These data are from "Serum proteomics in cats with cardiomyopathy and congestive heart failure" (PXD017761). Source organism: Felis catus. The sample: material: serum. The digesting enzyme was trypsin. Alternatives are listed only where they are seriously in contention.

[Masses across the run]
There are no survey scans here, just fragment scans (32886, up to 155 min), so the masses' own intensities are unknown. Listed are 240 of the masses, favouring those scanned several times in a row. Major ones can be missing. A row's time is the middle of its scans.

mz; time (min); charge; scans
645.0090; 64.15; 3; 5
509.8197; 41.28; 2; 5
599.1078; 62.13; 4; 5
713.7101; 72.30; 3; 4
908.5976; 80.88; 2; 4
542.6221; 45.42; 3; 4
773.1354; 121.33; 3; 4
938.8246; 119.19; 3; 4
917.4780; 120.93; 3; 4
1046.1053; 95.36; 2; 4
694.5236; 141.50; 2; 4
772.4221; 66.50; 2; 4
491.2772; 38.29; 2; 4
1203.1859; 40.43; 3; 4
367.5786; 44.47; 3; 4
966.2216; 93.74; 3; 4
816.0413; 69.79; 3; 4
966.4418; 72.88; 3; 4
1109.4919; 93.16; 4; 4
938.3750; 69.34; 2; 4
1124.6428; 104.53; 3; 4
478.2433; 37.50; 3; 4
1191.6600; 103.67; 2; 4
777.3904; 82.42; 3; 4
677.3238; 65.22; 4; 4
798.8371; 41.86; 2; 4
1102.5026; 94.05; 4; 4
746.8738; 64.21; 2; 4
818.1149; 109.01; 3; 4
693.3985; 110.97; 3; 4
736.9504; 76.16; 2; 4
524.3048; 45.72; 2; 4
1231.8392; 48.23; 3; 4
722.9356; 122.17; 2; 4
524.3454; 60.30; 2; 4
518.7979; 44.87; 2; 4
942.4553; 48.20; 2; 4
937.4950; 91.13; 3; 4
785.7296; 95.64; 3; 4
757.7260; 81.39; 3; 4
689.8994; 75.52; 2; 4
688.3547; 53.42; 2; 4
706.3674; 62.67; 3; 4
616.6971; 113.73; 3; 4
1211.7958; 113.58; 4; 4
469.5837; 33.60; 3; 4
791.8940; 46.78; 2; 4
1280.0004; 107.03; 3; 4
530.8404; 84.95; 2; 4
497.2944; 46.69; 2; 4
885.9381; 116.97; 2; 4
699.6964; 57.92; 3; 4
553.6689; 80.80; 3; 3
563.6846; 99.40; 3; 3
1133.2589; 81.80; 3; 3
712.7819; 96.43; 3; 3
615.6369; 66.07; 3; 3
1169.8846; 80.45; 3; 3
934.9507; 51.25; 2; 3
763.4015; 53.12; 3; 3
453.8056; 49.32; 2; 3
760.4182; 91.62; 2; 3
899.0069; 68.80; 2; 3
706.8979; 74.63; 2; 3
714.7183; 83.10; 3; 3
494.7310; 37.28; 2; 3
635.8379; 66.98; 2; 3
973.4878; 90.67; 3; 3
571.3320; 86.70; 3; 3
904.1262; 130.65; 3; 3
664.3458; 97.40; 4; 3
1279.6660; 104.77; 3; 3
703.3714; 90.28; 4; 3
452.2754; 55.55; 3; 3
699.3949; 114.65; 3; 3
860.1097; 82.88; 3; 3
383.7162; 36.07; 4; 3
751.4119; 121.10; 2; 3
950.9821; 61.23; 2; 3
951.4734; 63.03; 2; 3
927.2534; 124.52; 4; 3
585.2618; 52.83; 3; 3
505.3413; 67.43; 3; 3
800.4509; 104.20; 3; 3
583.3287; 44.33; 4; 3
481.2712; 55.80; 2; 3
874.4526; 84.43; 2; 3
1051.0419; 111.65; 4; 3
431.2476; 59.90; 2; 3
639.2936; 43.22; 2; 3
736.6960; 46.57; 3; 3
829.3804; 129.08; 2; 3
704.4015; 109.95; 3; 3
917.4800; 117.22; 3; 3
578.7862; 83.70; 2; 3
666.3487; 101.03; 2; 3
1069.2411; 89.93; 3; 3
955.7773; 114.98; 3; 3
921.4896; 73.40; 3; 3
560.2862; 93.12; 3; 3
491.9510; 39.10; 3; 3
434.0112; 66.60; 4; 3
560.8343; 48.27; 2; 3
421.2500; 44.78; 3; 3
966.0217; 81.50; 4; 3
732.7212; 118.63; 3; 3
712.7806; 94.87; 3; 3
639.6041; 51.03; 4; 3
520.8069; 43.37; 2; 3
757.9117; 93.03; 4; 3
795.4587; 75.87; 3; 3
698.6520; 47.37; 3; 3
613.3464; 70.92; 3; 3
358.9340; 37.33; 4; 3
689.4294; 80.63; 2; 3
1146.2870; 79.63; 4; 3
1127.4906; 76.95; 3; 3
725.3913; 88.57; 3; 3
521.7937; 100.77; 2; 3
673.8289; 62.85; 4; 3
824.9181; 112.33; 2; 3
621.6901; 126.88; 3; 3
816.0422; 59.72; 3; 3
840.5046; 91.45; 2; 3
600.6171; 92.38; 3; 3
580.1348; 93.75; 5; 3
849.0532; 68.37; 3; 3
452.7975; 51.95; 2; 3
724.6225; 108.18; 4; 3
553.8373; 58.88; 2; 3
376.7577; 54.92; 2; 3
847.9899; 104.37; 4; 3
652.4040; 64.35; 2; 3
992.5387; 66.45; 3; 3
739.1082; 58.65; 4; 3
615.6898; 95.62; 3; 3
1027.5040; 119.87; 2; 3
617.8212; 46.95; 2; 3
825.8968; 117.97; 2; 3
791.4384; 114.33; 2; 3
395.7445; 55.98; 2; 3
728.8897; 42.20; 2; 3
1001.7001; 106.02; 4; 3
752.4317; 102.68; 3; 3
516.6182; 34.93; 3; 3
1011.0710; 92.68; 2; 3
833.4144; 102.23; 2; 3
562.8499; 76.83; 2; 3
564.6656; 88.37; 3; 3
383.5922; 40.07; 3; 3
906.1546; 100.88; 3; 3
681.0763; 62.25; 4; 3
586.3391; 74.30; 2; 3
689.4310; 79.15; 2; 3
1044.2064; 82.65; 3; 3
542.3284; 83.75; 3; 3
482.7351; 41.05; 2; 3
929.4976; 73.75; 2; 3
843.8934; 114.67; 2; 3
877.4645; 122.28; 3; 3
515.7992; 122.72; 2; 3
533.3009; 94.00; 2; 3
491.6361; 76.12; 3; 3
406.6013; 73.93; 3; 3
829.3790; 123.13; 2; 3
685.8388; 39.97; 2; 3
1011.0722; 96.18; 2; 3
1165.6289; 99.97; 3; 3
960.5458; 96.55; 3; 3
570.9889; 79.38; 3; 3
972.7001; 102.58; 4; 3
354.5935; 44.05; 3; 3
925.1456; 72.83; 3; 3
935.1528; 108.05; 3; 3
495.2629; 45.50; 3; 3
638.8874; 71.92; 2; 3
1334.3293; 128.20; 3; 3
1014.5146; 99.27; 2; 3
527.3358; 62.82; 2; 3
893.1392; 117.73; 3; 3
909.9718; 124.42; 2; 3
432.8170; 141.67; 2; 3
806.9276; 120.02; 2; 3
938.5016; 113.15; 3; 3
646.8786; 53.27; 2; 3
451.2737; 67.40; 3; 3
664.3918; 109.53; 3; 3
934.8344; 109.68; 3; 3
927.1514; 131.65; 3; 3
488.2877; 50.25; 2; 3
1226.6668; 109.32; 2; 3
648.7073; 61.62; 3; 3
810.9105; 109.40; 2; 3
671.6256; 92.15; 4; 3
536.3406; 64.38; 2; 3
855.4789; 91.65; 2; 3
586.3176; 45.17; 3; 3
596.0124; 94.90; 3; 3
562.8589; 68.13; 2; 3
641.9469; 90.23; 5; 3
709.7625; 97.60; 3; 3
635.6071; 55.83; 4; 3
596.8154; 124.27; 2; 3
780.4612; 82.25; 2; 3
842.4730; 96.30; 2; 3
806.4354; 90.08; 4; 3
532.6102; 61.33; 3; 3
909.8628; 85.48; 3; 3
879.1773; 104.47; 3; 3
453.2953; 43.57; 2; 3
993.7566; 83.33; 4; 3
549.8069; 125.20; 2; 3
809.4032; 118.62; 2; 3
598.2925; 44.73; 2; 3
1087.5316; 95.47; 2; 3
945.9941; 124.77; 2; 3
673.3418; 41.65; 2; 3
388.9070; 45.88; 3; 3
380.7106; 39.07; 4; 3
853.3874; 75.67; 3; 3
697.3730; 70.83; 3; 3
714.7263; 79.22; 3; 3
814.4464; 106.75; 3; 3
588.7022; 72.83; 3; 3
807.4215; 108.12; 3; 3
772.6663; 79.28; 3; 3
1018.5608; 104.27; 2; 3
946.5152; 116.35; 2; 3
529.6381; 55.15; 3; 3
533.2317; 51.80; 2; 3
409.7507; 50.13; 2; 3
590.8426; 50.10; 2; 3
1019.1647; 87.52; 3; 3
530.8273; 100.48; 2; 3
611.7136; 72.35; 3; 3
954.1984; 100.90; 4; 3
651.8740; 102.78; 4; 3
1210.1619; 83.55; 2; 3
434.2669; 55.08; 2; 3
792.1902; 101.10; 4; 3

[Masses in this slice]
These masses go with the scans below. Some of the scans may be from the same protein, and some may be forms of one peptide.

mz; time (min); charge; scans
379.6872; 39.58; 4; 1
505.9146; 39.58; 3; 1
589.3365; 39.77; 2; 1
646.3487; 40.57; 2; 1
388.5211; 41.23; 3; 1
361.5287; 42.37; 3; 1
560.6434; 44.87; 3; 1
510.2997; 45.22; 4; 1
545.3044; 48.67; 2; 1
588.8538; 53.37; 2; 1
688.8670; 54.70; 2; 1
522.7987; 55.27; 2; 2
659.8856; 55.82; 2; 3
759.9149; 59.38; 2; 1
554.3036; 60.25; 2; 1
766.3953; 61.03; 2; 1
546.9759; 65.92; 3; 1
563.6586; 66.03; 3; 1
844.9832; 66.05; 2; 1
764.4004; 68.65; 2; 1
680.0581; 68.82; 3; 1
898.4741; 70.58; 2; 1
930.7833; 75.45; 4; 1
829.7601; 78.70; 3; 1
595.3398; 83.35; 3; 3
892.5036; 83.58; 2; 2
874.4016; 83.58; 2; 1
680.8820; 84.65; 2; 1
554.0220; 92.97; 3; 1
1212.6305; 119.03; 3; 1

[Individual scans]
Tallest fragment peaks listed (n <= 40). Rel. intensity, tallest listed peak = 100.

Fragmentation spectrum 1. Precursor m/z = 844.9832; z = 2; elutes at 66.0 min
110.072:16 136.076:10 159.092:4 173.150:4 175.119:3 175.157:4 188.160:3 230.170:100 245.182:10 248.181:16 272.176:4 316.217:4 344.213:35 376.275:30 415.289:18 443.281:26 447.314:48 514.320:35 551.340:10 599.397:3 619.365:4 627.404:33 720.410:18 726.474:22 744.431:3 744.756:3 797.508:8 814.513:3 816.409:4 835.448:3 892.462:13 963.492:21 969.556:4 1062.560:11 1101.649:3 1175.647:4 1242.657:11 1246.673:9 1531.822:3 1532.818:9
Candidate peptides: {"[TMT6plex]-NVALVAGDTGDAK[TMT6plex]": "99%"}
Protein: Extracellular matrix protein 1 (ECM1, A0ABI7ZTE5)
Fragment assignments: 230.170 is tag ion | 316.217 is a1 | 344.213 is b1 | 376.275 is y1 | 415.289 is a2 | 443.281 is b2 | 447.314 is y2 | 514.320 is b3 | 619.365 is y4 | 627.404 is b4 | 720.410 is y5 | 726.474 is b5 | 797.508 is b6 | 835.448 is y6 | 892.462 is y7 | 963.492 is y8 | 969.556 is b8 | 1062.560 is y9 | 1175.647 is y10 | 1242.657 is b11 | 1246.673 is y11

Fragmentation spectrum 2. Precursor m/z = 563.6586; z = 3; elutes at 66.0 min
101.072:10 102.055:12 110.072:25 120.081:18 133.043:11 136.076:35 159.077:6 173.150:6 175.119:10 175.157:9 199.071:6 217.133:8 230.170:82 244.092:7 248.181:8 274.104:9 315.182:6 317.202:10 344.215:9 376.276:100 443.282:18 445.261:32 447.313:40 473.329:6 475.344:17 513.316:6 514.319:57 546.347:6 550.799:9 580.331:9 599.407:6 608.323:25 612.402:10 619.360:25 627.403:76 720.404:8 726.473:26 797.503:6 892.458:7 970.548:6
Same neutral mass as scan 1, at another charge and at about the same time. Recurring here: that scan's b4, b5, b6, y1, y2, y4, y5 and y7.
Candidate peptides: {"[TMT6plex]-NVALVAGDTGDAK[TMT6plex]": "99%"}
Protein: Extracellular matrix protein 1 (ECM1, A0ABI7ZTE5)
Fragment assignments: 159.077 is TG internal | 230.170 is tag ion | 244.092 is AGD internal | 274.104 is GDT internal | 344.215 is b1 | 376.276 is y1 | 443.282 is b2 | 447.313 is y2 | 514.319 is b3 | 599.407 is a4 | 619.360 is y4 | 627.403 is b4 | 720.404 is y5 | 726.473 is b5 | 797.503 is b6 | 892.458 is y7

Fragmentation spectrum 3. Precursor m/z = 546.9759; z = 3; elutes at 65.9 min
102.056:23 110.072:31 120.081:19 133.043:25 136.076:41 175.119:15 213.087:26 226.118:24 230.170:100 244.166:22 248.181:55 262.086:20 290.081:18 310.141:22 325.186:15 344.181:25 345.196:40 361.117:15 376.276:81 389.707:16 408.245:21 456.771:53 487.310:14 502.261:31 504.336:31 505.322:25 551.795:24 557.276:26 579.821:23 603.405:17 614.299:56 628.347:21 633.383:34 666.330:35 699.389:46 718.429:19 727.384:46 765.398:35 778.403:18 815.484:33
Candidate peptides: {"[TMT6plex]-YEGSVLQGAEK[TMT6plex]": "99%"}
Protein: Complement component C6 (C6, A0ABI7YTL9)
Fragment assignments: 102.056 is immonium E | 136.076 is immonium Y | 230.170 is tag ion | 376.276 is y1 | 487.310 is y2-H2O | 505.322 is y2 | 633.383 is y4 | 666.330 is b4 | 765.398 is b5

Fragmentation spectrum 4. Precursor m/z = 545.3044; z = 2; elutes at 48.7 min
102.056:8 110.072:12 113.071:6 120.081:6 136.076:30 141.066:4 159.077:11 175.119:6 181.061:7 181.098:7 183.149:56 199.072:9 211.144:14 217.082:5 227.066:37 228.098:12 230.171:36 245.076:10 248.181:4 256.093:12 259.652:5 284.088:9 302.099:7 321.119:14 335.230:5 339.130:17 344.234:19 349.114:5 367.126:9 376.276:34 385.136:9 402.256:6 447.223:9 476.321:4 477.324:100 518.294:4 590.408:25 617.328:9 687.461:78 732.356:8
Candidate peptides: {"EDGTPITK[TMT6plex]": "99%"}
Protein: Ig lambda variable (A0A291NHA2)
Fragment assignments: 102.056 is a1 | 141.066 is GT-H2O internal | 159.077 is GT internal | 183.149 is PI-CO internal | 211.144 is PI internal | 217.082 is a2 | 227.066 is b2-H2O | 230.171 is tag ion | 245.076 is b2 | 284.088 is b3-H2O | 302.099 is b3 | 335.230 is y4-H2O++ | 344.234 is y4++ | 376.276 is y1 | 385.136 is b4-H2O | 477.324 is y2 | 590.408 is y3 | 687.461 is y4

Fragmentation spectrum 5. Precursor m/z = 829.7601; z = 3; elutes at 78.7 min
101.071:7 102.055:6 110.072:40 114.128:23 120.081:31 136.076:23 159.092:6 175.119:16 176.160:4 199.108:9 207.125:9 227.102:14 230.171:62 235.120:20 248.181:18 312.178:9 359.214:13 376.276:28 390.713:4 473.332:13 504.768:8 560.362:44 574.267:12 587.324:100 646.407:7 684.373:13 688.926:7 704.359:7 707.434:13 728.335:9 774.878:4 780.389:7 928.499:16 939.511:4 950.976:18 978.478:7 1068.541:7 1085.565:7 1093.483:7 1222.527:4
Candidate peptides: {"[TMT6plex]-EIDPPFPHQEEMTFPSK[TMT6plex]": "99%"}
Protein: Extracellular matrix protein 1 (ECM1, A0ABI7ZTE5)
Fragment assignments: 101.071 is immonium Q | 102.055 is immonium E | 110.072 is immonium H | 120.081 is immonium F | 207.125 is PH-CO internal | 230.171 is tag ion | 235.120 is PH internal | 359.214 is b1 | 376.276 is y1 | 560.362 is y3 | 587.324 is b3 | 684.373 is b4 | 707.434 is y4 | 774.878 is b11++ | 780.389 is y11++ | 928.499 is b6 | 939.511 is y6 | 950.976 is y14++ | 1068.541 is y7

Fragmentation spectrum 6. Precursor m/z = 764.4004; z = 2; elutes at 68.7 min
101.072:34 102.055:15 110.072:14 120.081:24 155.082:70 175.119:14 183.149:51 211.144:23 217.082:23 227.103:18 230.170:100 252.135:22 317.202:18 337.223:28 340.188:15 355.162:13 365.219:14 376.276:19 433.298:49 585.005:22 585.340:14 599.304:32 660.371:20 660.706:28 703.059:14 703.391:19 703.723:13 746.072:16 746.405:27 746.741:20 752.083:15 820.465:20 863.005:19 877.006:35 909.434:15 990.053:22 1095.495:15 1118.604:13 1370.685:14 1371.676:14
Candidate peptides: {"[TMT6plex]-SLGFC[Carbamidomethyl]DAN[Deamidated]GK[TMT6plex]": "65%", "something unlisted": "35%"}
Protein: Complement C1q subcomponent subunit A (C1QA, A0ABI8A7P4), if the peptide is right
Fragment assignments: 120.081 is immonium F | 230.170 is tag ion | 317.202 is b1 | 376.276 is y1 | 433.298 is y2 | 909.434 is b6 | 1095.495 is b8

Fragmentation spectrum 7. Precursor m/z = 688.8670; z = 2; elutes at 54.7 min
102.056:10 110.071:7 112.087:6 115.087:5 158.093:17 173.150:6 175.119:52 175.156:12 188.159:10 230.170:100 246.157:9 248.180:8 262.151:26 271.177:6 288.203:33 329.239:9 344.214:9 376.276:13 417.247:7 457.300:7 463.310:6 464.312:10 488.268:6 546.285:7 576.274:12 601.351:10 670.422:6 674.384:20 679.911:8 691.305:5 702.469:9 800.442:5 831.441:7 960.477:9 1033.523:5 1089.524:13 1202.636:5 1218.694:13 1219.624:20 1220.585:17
Candidate peptides: {"[TMT6plex]-NSGLTEEEIR": "99%"}
Protein: Complement component C6 (C6, A0ABI7YTL9)
Fragment assignments: 102.056 is immonium E | 112.087 is immonium R-NH3 | 158.093 is y1-NH3 | 175.119 is y1 | 230.170 is tag ion | 271.177 is y2-NH3 | 288.203 is y2 | 344.214 is b1 | 417.247 is y3 | 488.268 is b3 | 546.285 is y4 | 601.351 is b4 | 831.441 is b6 | 960.477 is b7 | 1033.523 is y9 | 1089.524 is b8

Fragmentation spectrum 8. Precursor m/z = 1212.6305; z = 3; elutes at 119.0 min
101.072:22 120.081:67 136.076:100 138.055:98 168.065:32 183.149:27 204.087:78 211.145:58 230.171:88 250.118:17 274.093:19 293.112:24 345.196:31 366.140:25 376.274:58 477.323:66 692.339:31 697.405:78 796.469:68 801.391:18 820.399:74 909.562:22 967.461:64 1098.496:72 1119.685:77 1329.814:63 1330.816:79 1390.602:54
Candidate peptides: {"[TMT6plex]-DFADRFMYEYSINYGQAPLTLLVGYTK[TMT6plex] via the M+2 peak": "50%", "[TMT6plex]-DFADRFMYEYSIN[Deamidated]YGQAPLTLLVGYTK[TMT6plex] via the M+1 peak": "5%", "something unlisted": "45%"}
Protein: Vitamin D-binding protein (GC, Q3MHN5, Bos taurus), a common contaminant, if the peptide is right
Fragment assignments (first sequence): 101.072 is immonium Q | 120.081 is immonium F | 136.076 is immonium Y | 230.171 is tag ion | 345.196 is b1 | 376.274 is y1 | 477.323 is y2 | 697.405 is y4 | 796.469 is y5 | 909.562 is y6

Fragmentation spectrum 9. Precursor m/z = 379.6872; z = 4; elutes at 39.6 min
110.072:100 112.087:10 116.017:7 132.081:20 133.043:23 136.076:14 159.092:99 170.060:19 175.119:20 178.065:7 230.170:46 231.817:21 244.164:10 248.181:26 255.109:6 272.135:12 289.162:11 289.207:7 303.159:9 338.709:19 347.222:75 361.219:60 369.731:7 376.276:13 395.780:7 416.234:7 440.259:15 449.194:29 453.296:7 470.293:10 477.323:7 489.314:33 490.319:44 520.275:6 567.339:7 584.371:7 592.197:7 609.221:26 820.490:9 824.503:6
Candidate peptides: {"[TMT6plex]-TRPHWC[Carbamidomethyl]C[Carbamidomethyl]NR": "99%"}
Protein: Extracellular matrix protein 1 (ECM1, A0ABI7ZTE5)
Fragment assignments: 110.072 is immonium H | 112.087 is immonium R-NH3 | 133.043 is immonium C(cam) | 159.092 is immonium W | 175.119 is y1 | 230.170 is tag ion | 244.164 is b2++ | 272.135 is y2-NH3 | 289.162 is y2 | 361.219 is b4++ | 449.194 is y3 | 470.293 is b2-NH3 | 567.339 is b3-NH3 | 584.371 is b3 | 592.197 is y4-NH3 | 609.221 is y4

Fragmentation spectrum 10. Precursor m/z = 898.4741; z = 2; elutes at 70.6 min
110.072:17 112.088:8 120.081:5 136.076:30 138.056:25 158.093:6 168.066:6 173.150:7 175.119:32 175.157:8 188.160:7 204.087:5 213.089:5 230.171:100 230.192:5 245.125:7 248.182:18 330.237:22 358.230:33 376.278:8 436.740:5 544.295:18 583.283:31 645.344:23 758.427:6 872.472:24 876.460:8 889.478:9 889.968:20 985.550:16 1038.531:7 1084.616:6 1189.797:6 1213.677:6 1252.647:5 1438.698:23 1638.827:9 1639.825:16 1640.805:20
Candidate peptides: {"[TMT6plex]-QGETLNLVETGYSR": "99%"}
Protein: Extracellular matrix protein 1 (ECM1, A0ABI7ZTE5)
Fragment assignments: 112.088 is immonium R-NH3 | 136.076 is immonium Y | 158.093 is y1-NH3 | 175.119 is y1 | 230.171 is tag ion | 245.125 is y2-NH3 | 330.237 is a1 | 358.230 is b1 | 544.295 is b3 | 583.283 is y5 | 645.344 is b4 | 758.427 is b5 | 872.472 is b6 | 889.478 is p-H2O++ | 889.968 is p-NH3++ | 985.550 is b7 | 1038.531 is y9 | 1084.616 is b8 | 1213.677 is b9 | 1252.647 is y11 | 1438.698 is y13

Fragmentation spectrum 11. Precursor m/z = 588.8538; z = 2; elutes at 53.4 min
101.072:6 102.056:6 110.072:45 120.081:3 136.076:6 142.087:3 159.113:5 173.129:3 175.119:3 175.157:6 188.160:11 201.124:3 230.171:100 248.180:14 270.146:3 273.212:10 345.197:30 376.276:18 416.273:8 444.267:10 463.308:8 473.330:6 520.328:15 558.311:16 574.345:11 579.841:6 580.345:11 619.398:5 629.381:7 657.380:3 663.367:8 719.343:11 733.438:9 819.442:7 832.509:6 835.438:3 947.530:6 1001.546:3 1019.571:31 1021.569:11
Candidate peptides: {"[TMT6plex]-AQ[Deamidated]QVGSK[TMT6plex]": "50%", "[TMT6plex]-AQQ[Deamidated]VGSK[TMT6plex]": "45%"}
Protein: ADAM metallopeptidase with thrombospondin type 1 motif 3 (ADAMTS3, A0ABI7XMF4)
Fragment assignments (first sequence): 101.072 is immonium Q | 230.171 is tag ion | 273.212 is a1 | 376.276 is y1 | 463.308 is y2 | 520.328 is y3 | 558.311 is b3 | 579.841 is p-H2O++ | 580.345 is p-NH3++ | 619.398 is y4 | 629.381 is a4 | 657.380 is b4

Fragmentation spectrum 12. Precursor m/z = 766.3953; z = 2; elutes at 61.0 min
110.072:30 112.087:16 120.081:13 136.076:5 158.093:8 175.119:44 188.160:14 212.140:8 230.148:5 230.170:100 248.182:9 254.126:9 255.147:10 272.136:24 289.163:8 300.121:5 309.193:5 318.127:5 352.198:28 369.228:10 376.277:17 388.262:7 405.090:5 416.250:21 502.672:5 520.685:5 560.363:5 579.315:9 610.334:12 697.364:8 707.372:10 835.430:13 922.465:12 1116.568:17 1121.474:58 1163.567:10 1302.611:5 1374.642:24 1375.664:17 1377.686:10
Candidate peptides: {"[TMT6plex]-WYQQSPGSPPR": "99%"}
Protein: Ig lambda variable (A0A291NHA2)
Fragment assignments: 112.087 is immonium R-NH3 | 136.076 is immonium Y | 158.093 is y1-NH3 | 175.119 is y1 | 230.170 is tag ion | 255.147 is y2-NH3 | 352.198 is y3-NH3 | 369.228 is y3 | 416.250 is b1 | 579.315 is b2 | 610.334 is y6 | 697.364 is y7 | 707.372 is b3 | 835.430 is b4 | 922.465 is b5 | 1163.567 is b8

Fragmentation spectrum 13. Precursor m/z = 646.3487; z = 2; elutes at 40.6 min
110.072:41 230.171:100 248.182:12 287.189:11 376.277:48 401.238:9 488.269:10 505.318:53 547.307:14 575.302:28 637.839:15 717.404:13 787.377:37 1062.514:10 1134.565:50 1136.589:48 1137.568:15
Candidate peptides: {"[TMT6plex]-GNSSPDEK[TMT6plex]": "99%"}
Protein: Complement component C6 (C6, A0ABI7YTL9)
Fragment assignments: 230.171 is tag ion | 287.189 is b1 | 376.277 is y1 | 401.238 is b2 | 488.269 is b3 | 505.318 is y2 | 547.307 is a4 | 575.302 is b4 | 637.839 is p-NH3++ | 717.404 is y4 | 787.377 is b6

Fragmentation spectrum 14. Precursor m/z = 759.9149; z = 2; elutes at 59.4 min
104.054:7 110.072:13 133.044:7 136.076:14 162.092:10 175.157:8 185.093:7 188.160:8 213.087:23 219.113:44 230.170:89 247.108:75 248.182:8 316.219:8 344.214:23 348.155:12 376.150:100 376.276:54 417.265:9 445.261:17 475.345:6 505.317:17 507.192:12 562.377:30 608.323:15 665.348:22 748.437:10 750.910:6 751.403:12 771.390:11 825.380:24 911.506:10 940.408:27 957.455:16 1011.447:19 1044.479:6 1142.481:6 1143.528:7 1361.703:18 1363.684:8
Candidate peptides: {"[TMT6plex]-NTYYADSVK[TMT6plex]": "99%"}
Protein: IgH variable region (A0A291NGW7)
Fragment assignments: 136.076 is immonium Y | 230.170 is tag ion | 316.219 is a1 | 344.214 is b1 | 376.276 is y1 | 417.265 is a2 | 445.261 is b2 | 475.345 is y2 | 562.377 is y3 | 608.323 is b3 | 748.437 is y5 | 750.910 is p-H2O++ | 751.403 is p-NH3++ | 771.390 is b4 | 911.506 is y6 | 957.455 is b6 | 1044.479 is b7

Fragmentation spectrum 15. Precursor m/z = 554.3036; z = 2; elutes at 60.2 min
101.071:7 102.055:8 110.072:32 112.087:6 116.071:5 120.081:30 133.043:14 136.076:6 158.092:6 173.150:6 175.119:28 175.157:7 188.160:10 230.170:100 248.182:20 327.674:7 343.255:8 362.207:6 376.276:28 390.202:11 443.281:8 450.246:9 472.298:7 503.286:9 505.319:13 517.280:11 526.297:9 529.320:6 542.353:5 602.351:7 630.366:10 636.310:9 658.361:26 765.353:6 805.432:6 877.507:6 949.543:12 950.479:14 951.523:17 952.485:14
Candidate peptides: {"[TMT6plex]-LEGEFQR": "99%"}
Protein: Extracellular matrix protein 1 (ECM1, A0ABI7ZTE5)
Fragment assignments: 101.071 is immonium Q | 102.055 is immonium E | 112.087 is immonium R-NH3 | 120.081 is immonium F | 158.092 is y1-NH3 | 175.119 is y1 | 230.170 is tag ion | 343.255 is b1 | 450.246 is y3 | 472.298 is b2 | 529.320 is b3 | 630.366 is a4 | 636.310 is y5 | 658.361 is b4 | 765.353 is y6 | 805.432 is b5

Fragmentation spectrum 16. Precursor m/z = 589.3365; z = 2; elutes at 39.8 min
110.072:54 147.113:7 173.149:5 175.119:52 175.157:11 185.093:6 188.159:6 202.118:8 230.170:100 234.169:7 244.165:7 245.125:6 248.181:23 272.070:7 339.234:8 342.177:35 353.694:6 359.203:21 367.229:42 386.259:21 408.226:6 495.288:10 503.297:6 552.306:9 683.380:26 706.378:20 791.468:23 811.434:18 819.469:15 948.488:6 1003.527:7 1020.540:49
Candidate peptides: {"[TMT6plex]-HQGPGIPSR": "99%"}
Protein: a variant or close relative of Ig lambda variable (A0A291NHA2)
Fragment assignments: 110.072 is immonium H | 175.119 is y1 | 185.093 is PS internal | 230.170 is tag ion | 245.125 is y2-NH3 | 339.234 is a1 | 342.177 is y3-NH3 | 353.694 is b5++ | 359.203 is y3 | 367.229 is b1 | 495.288 is b2 | 552.306 is b3 | 683.380 is y7 | 706.378 is b5 | 791.468 is a6 | 811.434 is y8 | 819.469 is b6

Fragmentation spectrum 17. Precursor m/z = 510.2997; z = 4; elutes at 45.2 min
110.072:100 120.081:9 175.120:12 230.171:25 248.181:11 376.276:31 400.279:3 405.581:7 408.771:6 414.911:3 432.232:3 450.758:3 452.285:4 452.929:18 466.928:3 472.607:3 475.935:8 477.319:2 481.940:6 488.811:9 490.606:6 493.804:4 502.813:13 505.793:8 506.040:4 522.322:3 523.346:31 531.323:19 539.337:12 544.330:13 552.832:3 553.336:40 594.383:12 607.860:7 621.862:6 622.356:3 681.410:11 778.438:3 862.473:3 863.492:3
Candidate peptides: {"[TMT6plex]-K[TMT6plex]TQSTTHNSAFK[TMT6plex] via the M+1 peak": "99%"}
Protein: Complement component C6 (C6, A0ABI7YTL9)
Fragment assignments: 110.072 is immonium H | 120.081 is immonium F | 230.171 is tag ion | 376.276 is y1 | 408.771 is b3++ | 414.911 is b7+++ | 452.285 is b4++ | 452.929 is b8+++ | 481.940 is b9+++ | 493.804 is b5-H2O++ | 502.813 is b5++ | 505.793 is p-NH3++++ | 506.040 is p-NH3++++ isotope | 523.346 is y2 | 544.330 is b6-H2O++ | 553.336 is b6++ | 594.383 is y3 | 621.862 is b7++ | 681.410 is y4 | 778.438 is y5-NH3

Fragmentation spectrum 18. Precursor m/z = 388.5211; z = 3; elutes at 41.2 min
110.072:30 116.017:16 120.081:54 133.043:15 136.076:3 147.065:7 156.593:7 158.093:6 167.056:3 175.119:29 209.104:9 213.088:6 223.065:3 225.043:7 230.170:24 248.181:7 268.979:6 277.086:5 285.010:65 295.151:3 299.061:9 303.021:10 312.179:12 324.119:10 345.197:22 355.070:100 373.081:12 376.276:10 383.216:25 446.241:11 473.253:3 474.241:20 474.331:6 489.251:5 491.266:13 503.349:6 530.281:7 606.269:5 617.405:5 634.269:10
Candidate peptides: {"[TMT6plex]-DEC[Carbamidomethyl]FAHR": "99%"}
Protein: Extracellular matrix protein 1 (ECM1, A0ABI7ZTE5)
Fragment assignments: 110.072 is immonium H | 120.081 is immonium F | 133.043 is immonium C(cam) | 156.593 is y2++ | 158.093 is y1-NH3 | 175.119 is y1 | 230.170 is tag ion | 295.151 is y2-NH3 | 312.179 is y2 | 345.197 is b1 | 383.216 is y3 | 446.241 is a2 | 474.241 is b2 | 530.281 is y4 | 606.269 is a3 | 634.269 is b3

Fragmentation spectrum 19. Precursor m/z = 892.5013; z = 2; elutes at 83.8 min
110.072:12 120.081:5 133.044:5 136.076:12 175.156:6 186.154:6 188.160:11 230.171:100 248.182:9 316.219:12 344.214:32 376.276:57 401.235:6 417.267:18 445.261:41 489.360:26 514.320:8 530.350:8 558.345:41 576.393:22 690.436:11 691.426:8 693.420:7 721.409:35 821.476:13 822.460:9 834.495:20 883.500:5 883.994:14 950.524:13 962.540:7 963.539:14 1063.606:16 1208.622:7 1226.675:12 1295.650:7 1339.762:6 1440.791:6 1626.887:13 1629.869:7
Candidate peptides: {"[TMT6plex]-NTLYLEMNSLK[TMT6plex]": "80%", "[TMT6plex]-NTLYLQMDSLK[TMT6plex]": "5%"}
Protein: IgH variable region (A0A291NGW7), if the peptide is right
Fragment assignments (first sequence): 136.076 is immonium Y | 230.171 is tag ion | 316.219 is a1 | 344.214 is b1 | 376.276 is y1 | 417.267 is a2 | 445.261 is b2 | 489.360 is y2 | 530.350 is a3 | 558.345 is b3 | 576.393 is y3 | 690.436 is y4 | 693.420 is a4 | 721.409 is b4 | 821.476 is y5 | 834.495 is b5 | 883.500 is p-H2O++ | 883.994 is p-NH3++ | 950.524 is y6 | 963.539 is b6 | 1063.606 is y7 | 1208.622 is b8 | 1226.675 is y8 | 1295.650 is b9 | 1339.762 is y9 | 1440.791 is y10

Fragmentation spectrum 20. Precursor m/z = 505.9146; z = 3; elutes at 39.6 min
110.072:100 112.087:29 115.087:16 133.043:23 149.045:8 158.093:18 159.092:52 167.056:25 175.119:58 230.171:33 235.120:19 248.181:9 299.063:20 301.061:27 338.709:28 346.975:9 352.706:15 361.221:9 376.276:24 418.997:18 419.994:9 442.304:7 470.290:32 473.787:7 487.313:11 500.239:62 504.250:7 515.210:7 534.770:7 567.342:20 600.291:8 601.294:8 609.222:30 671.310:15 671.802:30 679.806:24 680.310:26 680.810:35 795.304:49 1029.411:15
Same neutral mass as scan 9, at another charge and at about the same time. Shared peaks include that scan's b4++, y1 and y4.
Candidate peptides: {"[TMT6plex]-TRPHWC[Carbamidomethyl]C[Carbamidomethyl]NR": "98%"}
Protein: Extracellular matrix protein 1 (ECM1, A0ABI7ZTE5)
Fragment assignments: 110.072 is immonium H | 112.087 is immonium R-NH3 | 133.043 is immonium C(cam) | 158.093 is y1-NH3 | 159.092 is immonium W | 175.119 is y1 | 230.171 is tag ion | 235.120 is PH internal | 352.706 is b4-NH3++ | 361.221 is b4++ | 470.290 is b2-NH3 | 487.313 is b2 | 500.239 is p-NH3+++ | 515.210 is y7++ | 567.342 is b3-NH3 | 609.222 is y4 | 671.310 is b8++ | 795.304 is y5 | 1029.411 is y7

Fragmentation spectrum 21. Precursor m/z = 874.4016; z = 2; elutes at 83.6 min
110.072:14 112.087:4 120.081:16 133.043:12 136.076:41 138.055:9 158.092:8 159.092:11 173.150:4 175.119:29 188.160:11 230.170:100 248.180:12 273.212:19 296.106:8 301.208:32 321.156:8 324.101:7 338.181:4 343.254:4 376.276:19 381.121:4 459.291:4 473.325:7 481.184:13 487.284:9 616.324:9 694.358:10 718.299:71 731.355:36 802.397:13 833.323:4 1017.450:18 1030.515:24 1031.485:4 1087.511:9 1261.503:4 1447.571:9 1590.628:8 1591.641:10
Candidate peptides: {"[TMT6plex]-AWEDALDGYC[Carbamidomethyl]YR": "99%"}
Protein: Extracellular matrix protein 1 (ECM1, A0ABI7ZTE5)
Fragment assignments: 112.087 is immonium R-NH3 | 133.043 is immonium C(cam) | 136.076 is immonium Y | 158.092 is y1-NH3 | 159.092 is immonium W | 175.119 is y1 | 230.170 is tag ion | 273.212 is a1 | 296.106 is YC[Carbamidomethyl]-CO internal | 301.208 is b1 | 321.156 is y2-NH3 | 324.101 is YC[Carbamidomethyl] internal | 338.181 is y2 | 381.121 is GYC[Carbamidomethyl] internal | 459.291 is a2 | 481.184 is y3-NH3 | 487.284 is b2 | 616.324 is b3 | 718.299 is y5 | 731.355 is b4 | 802.397 is b5 | 833.323 is y6 | 1017.450 is y8 | 1030.515 is b7 | 1087.511 is b8 | 1261.503 is y10 | 1447.571 is y11

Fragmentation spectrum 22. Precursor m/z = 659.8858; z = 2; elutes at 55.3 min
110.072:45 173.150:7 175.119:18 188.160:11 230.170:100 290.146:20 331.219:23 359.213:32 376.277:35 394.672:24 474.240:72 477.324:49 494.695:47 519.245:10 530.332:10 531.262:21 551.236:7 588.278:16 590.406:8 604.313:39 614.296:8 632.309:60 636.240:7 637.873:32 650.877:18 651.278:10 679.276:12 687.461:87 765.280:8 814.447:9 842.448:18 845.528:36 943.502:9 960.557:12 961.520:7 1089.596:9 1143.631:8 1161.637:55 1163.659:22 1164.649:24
Compared with scan 4, this peptide measures about 229.16 Da heavier. Recurring here: that scan's y1, y2, y3 and y4. Shifted by that mass: that scan's b2 to 474.240, b3 to 531.262.
Candidate peptides: {"[TMT6plex]-EDGTPITK[TMT6plex]": "99%"}
Protein: Ig lambda variable (A0A291NHA2)
Fragment assignments: 230.170 is tag ion | 331.219 is a1 | 359.213 is b1 | 376.277 is y1 | 474.240 is b2 | 477.324 is y2 | 531.262 is b3 | 590.406 is y3 | 604.313 is a4 | 614.296 is b4-H2O | 632.309 is b4 | 650.877 is p-H2O++ | 687.461 is y4 | 814.447 is a6 | 842.448 is b6 | 845.528 is y6 | 943.502 is b7 | 960.557 is y7

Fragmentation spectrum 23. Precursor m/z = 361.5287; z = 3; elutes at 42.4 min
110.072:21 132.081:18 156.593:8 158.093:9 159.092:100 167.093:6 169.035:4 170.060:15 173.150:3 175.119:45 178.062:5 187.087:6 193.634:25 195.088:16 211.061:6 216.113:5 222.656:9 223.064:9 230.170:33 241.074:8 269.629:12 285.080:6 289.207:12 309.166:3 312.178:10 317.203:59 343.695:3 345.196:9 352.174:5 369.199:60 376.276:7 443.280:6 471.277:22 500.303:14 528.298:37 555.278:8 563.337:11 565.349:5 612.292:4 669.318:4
Candidate peptides: {"[TMT6plex]-SPGGWGHR": "99%"}
Protein: Extracellular matrix protein 1 (ECM1, A0ABI7ZTE5)
Fragment assignments: 110.072 is immonium H | 156.593 is y2++ | 158.093 is y1-NH3 | 159.092 is immonium W | 167.093 is GH-CO internal | 175.119 is y1 | 195.088 is GH internal | 230.170 is tag ion | 269.629 is y4-NH3++ | 289.207 is a1 | 312.178 is y2 | 317.203 is b1 | 352.174 is y3-NH3 | 369.199 is y3 | 443.280 is a3 | 471.277 is b3 | 500.303 is a4 | 528.298 is b4 | 555.278 is y4 | 669.318 is y6

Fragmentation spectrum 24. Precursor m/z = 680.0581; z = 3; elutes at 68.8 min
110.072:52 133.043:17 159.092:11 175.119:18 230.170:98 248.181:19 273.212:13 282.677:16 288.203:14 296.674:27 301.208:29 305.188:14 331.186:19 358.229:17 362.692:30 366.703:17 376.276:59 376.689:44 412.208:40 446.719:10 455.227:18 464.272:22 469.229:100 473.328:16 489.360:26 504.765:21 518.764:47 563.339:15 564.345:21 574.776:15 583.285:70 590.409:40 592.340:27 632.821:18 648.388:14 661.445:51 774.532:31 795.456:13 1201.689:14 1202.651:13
Candidate peptides: {"[TMT6plex]-AGPHC[Carbamidomethyl]ANVEVIATLK[TMT6plex]": "99%"}
Protein: C-X-C motif chemokine (PPBP, A0ABI7X6W7)
Fragment assignments: 110.072 is immonium H | 133.043 is immonium C(cam) | 230.170 is tag ion | 273.212 is a1 | 296.674 is b4++ | 301.208 is b1 | 358.229 is b2 | 376.276 is y1 | 376.689 is b5++ | 412.208 is b6++ | 469.229 is b7++ | 489.360 is y2 | 518.764 is b8++ | 564.345 is a4 | 574.776 is b9-NH3++ | 583.285 is b9++ | 590.409 is y3 | 592.340 is b4 | 632.821 is b10++ | 661.445 is y4 | 774.532 is y5

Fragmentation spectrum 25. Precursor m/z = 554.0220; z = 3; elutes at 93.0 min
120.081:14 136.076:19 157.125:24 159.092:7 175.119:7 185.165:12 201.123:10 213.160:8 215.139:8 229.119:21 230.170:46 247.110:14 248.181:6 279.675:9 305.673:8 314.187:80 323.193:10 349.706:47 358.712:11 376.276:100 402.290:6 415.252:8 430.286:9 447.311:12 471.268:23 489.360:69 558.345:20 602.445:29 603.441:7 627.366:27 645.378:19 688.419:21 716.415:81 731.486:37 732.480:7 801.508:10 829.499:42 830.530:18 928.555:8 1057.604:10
Candidate peptides: {"[TMT6plex]-LGRIC[Carbamidomethyl]LDILK[TMT6plex] via the M+1 peak": "50%", "something unlisted": "50%"}
Protein: Ubiquitin conjugating enzyme E2 N (UBE2N, A0ABI7ZMK5), if the peptide is right
Fragment assignments: 230.170 is tag ion | 376.276 is y1 | 415.252 is b5++ | 489.360 is y2 | 602.445 is y3 | 829.499 is b5 | 1057.604 is b7

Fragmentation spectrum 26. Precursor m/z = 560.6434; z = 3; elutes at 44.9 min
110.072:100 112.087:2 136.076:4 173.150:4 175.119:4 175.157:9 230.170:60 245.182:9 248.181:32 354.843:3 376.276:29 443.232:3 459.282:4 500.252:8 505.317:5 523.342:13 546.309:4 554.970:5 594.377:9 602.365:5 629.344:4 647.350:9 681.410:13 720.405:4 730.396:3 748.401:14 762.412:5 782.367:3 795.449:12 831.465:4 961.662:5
Candidate peptides: {"[TMT6plex]-TQSTTHNSAFK[TMT6plex]": "99%"}
Protein: Complement component C6 (C6, A0ABI7YTL9)
Fragment assignments: 110.072 is immonium H | 230.170 is tag ion | 376.276 is y1 | 443.232 is b6++ | 459.282 is b2 | 500.252 is b7++ | 523.342 is y2 | 546.309 is b3 | 554.970 is p-NH3+++ | 594.377 is y3 | 629.344 is b4-H2O | 647.350 is b4 | 681.410 is y4 | 720.405 is a5 | 730.396 is b5-H2O | 748.401 is b5 | 795.449 is y5

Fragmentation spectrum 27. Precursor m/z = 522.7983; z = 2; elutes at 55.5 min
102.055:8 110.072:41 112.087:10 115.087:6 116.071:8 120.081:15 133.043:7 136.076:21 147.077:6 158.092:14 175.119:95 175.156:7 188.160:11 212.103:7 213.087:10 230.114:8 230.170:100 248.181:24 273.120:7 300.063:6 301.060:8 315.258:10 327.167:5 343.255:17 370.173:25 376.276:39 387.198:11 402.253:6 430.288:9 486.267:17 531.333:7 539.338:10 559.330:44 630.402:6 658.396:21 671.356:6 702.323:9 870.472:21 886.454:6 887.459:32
Candidate peptides: not identified

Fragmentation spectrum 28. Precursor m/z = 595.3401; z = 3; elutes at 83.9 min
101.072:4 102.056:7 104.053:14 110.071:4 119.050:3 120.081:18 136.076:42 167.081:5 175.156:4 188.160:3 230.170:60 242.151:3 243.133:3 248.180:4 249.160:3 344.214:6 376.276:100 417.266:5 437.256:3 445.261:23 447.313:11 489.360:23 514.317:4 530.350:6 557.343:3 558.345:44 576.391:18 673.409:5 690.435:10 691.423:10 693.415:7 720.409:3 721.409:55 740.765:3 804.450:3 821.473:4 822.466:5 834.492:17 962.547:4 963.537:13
Candidate peptides: {"[TMT6plex]-NTLYLEMNSLK[TMT6plex]": "85%", "[TMT6plex]-NTLYLQMDSLK[TMT6plex]": "10%"}
Protein: IgH variable region (A0A291NGW7)
Fragment assignments (first sequence): 102.056 is immonium E | 104.053 is immonium M | 136.076 is immonium Y | 230.170 is tag ion | 243.133 is LE internal | 344.214 is b1 | 376.276 is y1 | 417.266 is a2 | 445.261 is b2 | 489.360 is y2 | 530.350 is a3 | 558.345 is b3 | 576.391 is y3 | 673.409 is y4-NH3 | 690.435 is y4 | 693.415 is a4 | 721.409 is b4 | 804.450 is y5-NH3 | 821.473 is y5 | 834.492 is b5 | 963.537 is b6

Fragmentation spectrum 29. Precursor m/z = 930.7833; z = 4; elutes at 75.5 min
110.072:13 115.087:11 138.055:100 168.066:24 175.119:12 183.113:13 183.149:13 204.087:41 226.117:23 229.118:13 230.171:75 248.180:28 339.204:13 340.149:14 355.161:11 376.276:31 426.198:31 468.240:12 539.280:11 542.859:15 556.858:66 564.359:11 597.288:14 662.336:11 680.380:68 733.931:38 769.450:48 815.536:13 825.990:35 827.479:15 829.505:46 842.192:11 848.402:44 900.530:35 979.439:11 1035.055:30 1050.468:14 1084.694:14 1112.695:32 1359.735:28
Candidate peptides: {"[TMT6plex]-K[TMT6plex]VESPLPQEAIPLQEELPPHQAPVEQK[TMT6plex] via the M+1 peak": "90%"}
Protein: Extracellular matrix protein 1 (ECM1, A0ABI7ZTE5)
Fragment assignments: 110.072 is immonium H | 226.117 is PQ internal | 229.118 is VE internal | 230.171 is tag ion | 355.161 is PQE internal | 376.276 is y1 | 426.198 is PQEA internal | 468.240 is LPQE internal | 539.280 is PQEAI internal | 556.858 is b6++ | 597.288 is PLQEE internal | 680.380 is y10++ | 733.931 is b9++ | 769.450 is b10++ | 815.536 is b3 | 825.990 is b11++ | 829.505 is y5 | 900.530 is y6 | 1035.055 is y16++ | 1112.695 is b6 | 1359.735 is y10

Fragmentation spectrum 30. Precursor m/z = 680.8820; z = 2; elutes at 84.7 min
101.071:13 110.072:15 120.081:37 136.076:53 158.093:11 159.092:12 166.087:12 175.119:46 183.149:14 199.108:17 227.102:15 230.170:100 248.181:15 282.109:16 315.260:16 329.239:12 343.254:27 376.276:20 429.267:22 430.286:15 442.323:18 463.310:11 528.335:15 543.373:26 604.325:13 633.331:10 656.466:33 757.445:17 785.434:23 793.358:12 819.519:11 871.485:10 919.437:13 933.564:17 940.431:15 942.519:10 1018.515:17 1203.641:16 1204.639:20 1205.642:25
Candidate peptides: {"[TMT6plex]-LVWENAMIR": "99%"}
Protein: Extracellular matrix protein 1 (ECM1, A0ABI7ZTE5)
Fragment assignments: 158.093 is y1-NH3 | 159.092 is immonium W | 175.119 is y1 | 230.170 is tag ion | 315.260 is a1 | 343.254 is b1 | 442.323 is b2 | 604.325 is y5 | 757.445 is b4 | 871.485 is b5 | 919.437 is y7 | 942.519 is b6 | 1018.515 is y8

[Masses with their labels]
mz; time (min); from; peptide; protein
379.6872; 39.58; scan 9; [TMT6plex]-TRPHWC[Carbamidomethyl]C[Carbamidomethyl]NR; ECM1
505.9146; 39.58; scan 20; [TMT6plex]-TRPHWC[Carbamidomethyl]C[Carbamidomethyl]NR; ECM1
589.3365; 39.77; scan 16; [TMT6plex]-HQGPGIPSR; a variant or close relative of Ig lambda variable (A0A291NHA2)
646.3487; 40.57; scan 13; [TMT6plex]-GNSSPDEK[TMT6plex]; Complement component C6 (A0ABI7YTL9)
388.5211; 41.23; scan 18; [TMT6plex]-DEC[Carbamidomethyl]FAHR; ECM1
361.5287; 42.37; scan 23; [TMT6plex]-SPGGWGHR; ECM1
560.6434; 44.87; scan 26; [TMT6plex]-TQSTTHNSAFK[TMT6plex]; Complement component C6 (A0ABI7YTL9)
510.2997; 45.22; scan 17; [TMT6plex]-K[TMT6plex]TQSTTHNSAFK[TMT6plex] via the M+1 peak; Complement component C6 (A0ABI7YTL9)
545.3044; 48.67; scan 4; EDGTPITK[TMT6plex]; Ig lambda variable (A0A291NHA2)
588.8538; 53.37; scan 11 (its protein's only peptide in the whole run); [TMT6plex]-AQ[Deamidated]QVGSK[TMT6plex] (site uncertain); ADAMTS3 (rests on one peptide)
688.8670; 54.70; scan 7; [TMT6plex]-NSGLTEEEIR; Complement component C6 (A0ABI7YTL9)
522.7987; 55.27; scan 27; no label; -
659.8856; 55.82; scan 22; [TMT6plex]-EDGTPITK[TMT6plex]; Ig lambda variable (A0A291NHA2)
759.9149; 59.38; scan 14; [TMT6plex]-NTYYADSVK[TMT6plex]; IgH variable region (A0A291NGW7)
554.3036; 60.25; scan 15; [TMT6plex]-LEGEFQR; ECM1
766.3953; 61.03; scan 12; [TMT6plex]-WYQQSPGSPPR; Ig lambda variable (A0A291NHA2)
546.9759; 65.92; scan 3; [TMT6plex]-YEGSVLQGAEK[TMT6plex]; Complement component C6 (A0ABI7YTL9)
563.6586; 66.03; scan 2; [TMT6plex]-NVALVAGDTGDAK[TMT6plex]; ECM1
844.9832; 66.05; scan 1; [TMT6plex]-NVALVAGDTGDAK[TMT6plex]; ECM1
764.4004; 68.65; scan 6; [TMT6plex]-SLGFC[Carbamidomethyl]DAN[Deamidated]GK[TMT6plex] (uncertain); C1QA, if the peptide is right
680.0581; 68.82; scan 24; [TMT6plex]-AGPHC[Carbamidomethyl]ANVEVIATLK[TMT6plex]; PPBP
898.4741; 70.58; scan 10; [TMT6plex]-QGETLNLVETGYSR; ECM1
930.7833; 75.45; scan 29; [TMT6plex]-K[TMT6plex]VESPLPQEAIPLQEELPPHQAPVEQK[TMT6plex] via the M+1 peak; ECM1
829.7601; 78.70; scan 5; [TMT6plex]-EIDPPFPHQEEMTFPSK[TMT6plex]; ECM1
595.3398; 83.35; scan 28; [TMT6plex]-NTLYLEMNSLK[TMT6plex]; IgH variable region (A0A291NGW7)
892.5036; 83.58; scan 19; [TMT6plex]-NTLYLEMNSLK[TMT6plex] (uncertain); IgH variable region (A0A291NGW7), if the peptide is right
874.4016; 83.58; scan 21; [TMT6plex]-AWEDALDGYC[Carbamidomethyl]YR; ECM1
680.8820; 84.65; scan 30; [TMT6plex]-LVWENAMIR; ECM1
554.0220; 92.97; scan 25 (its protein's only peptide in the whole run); [TMT6plex]-LGRIC[Carbamidomethyl]LDILK[TMT6plex] via the M+1 peak (uncertain); UBE2N, if the peptide is right (rests on one peptide)
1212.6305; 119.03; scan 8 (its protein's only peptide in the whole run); [TMT6plex]-DFADRFMYEYSINYGQAPLTLLVGYTK[TMT6plex] via the M+2 peak (uncertain); GC of Bos taurus, a contaminant, if the peptide is right (rests on one peptide)

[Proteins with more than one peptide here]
- Scans 1, 2, 5, 9, 10, 15, 18, 20, 21, 23, 29 and 30: 10 peptides of Extracellular matrix protein 1 (ECM1, A0ABI7ZTE5). These scans cover residues 72-115, 144-151, 194-207, 223-231, 241-249, 329-335, 349-360, 381-387 and 494-506 of its 528 residues.
- Scans 3, 7, 13, 17 and 26: 5 peptides of Complement component C6 (C6, A0ABI7YTL9). These scans cover residues 288-299, 387-396, 428-438 and 459-466 of its 932 residues.
- Scans 4, 12, 16 and 22: 3 peptides of Ig lambda variable (A0A291NHA2) or of its close relatives.
- Scans 14 and 28: 2 peptides of IgH variable region (A0A291NGW7). These scans cover residues 76-84 and 96-106 of its 167 residues. Scan 19 may belong here too.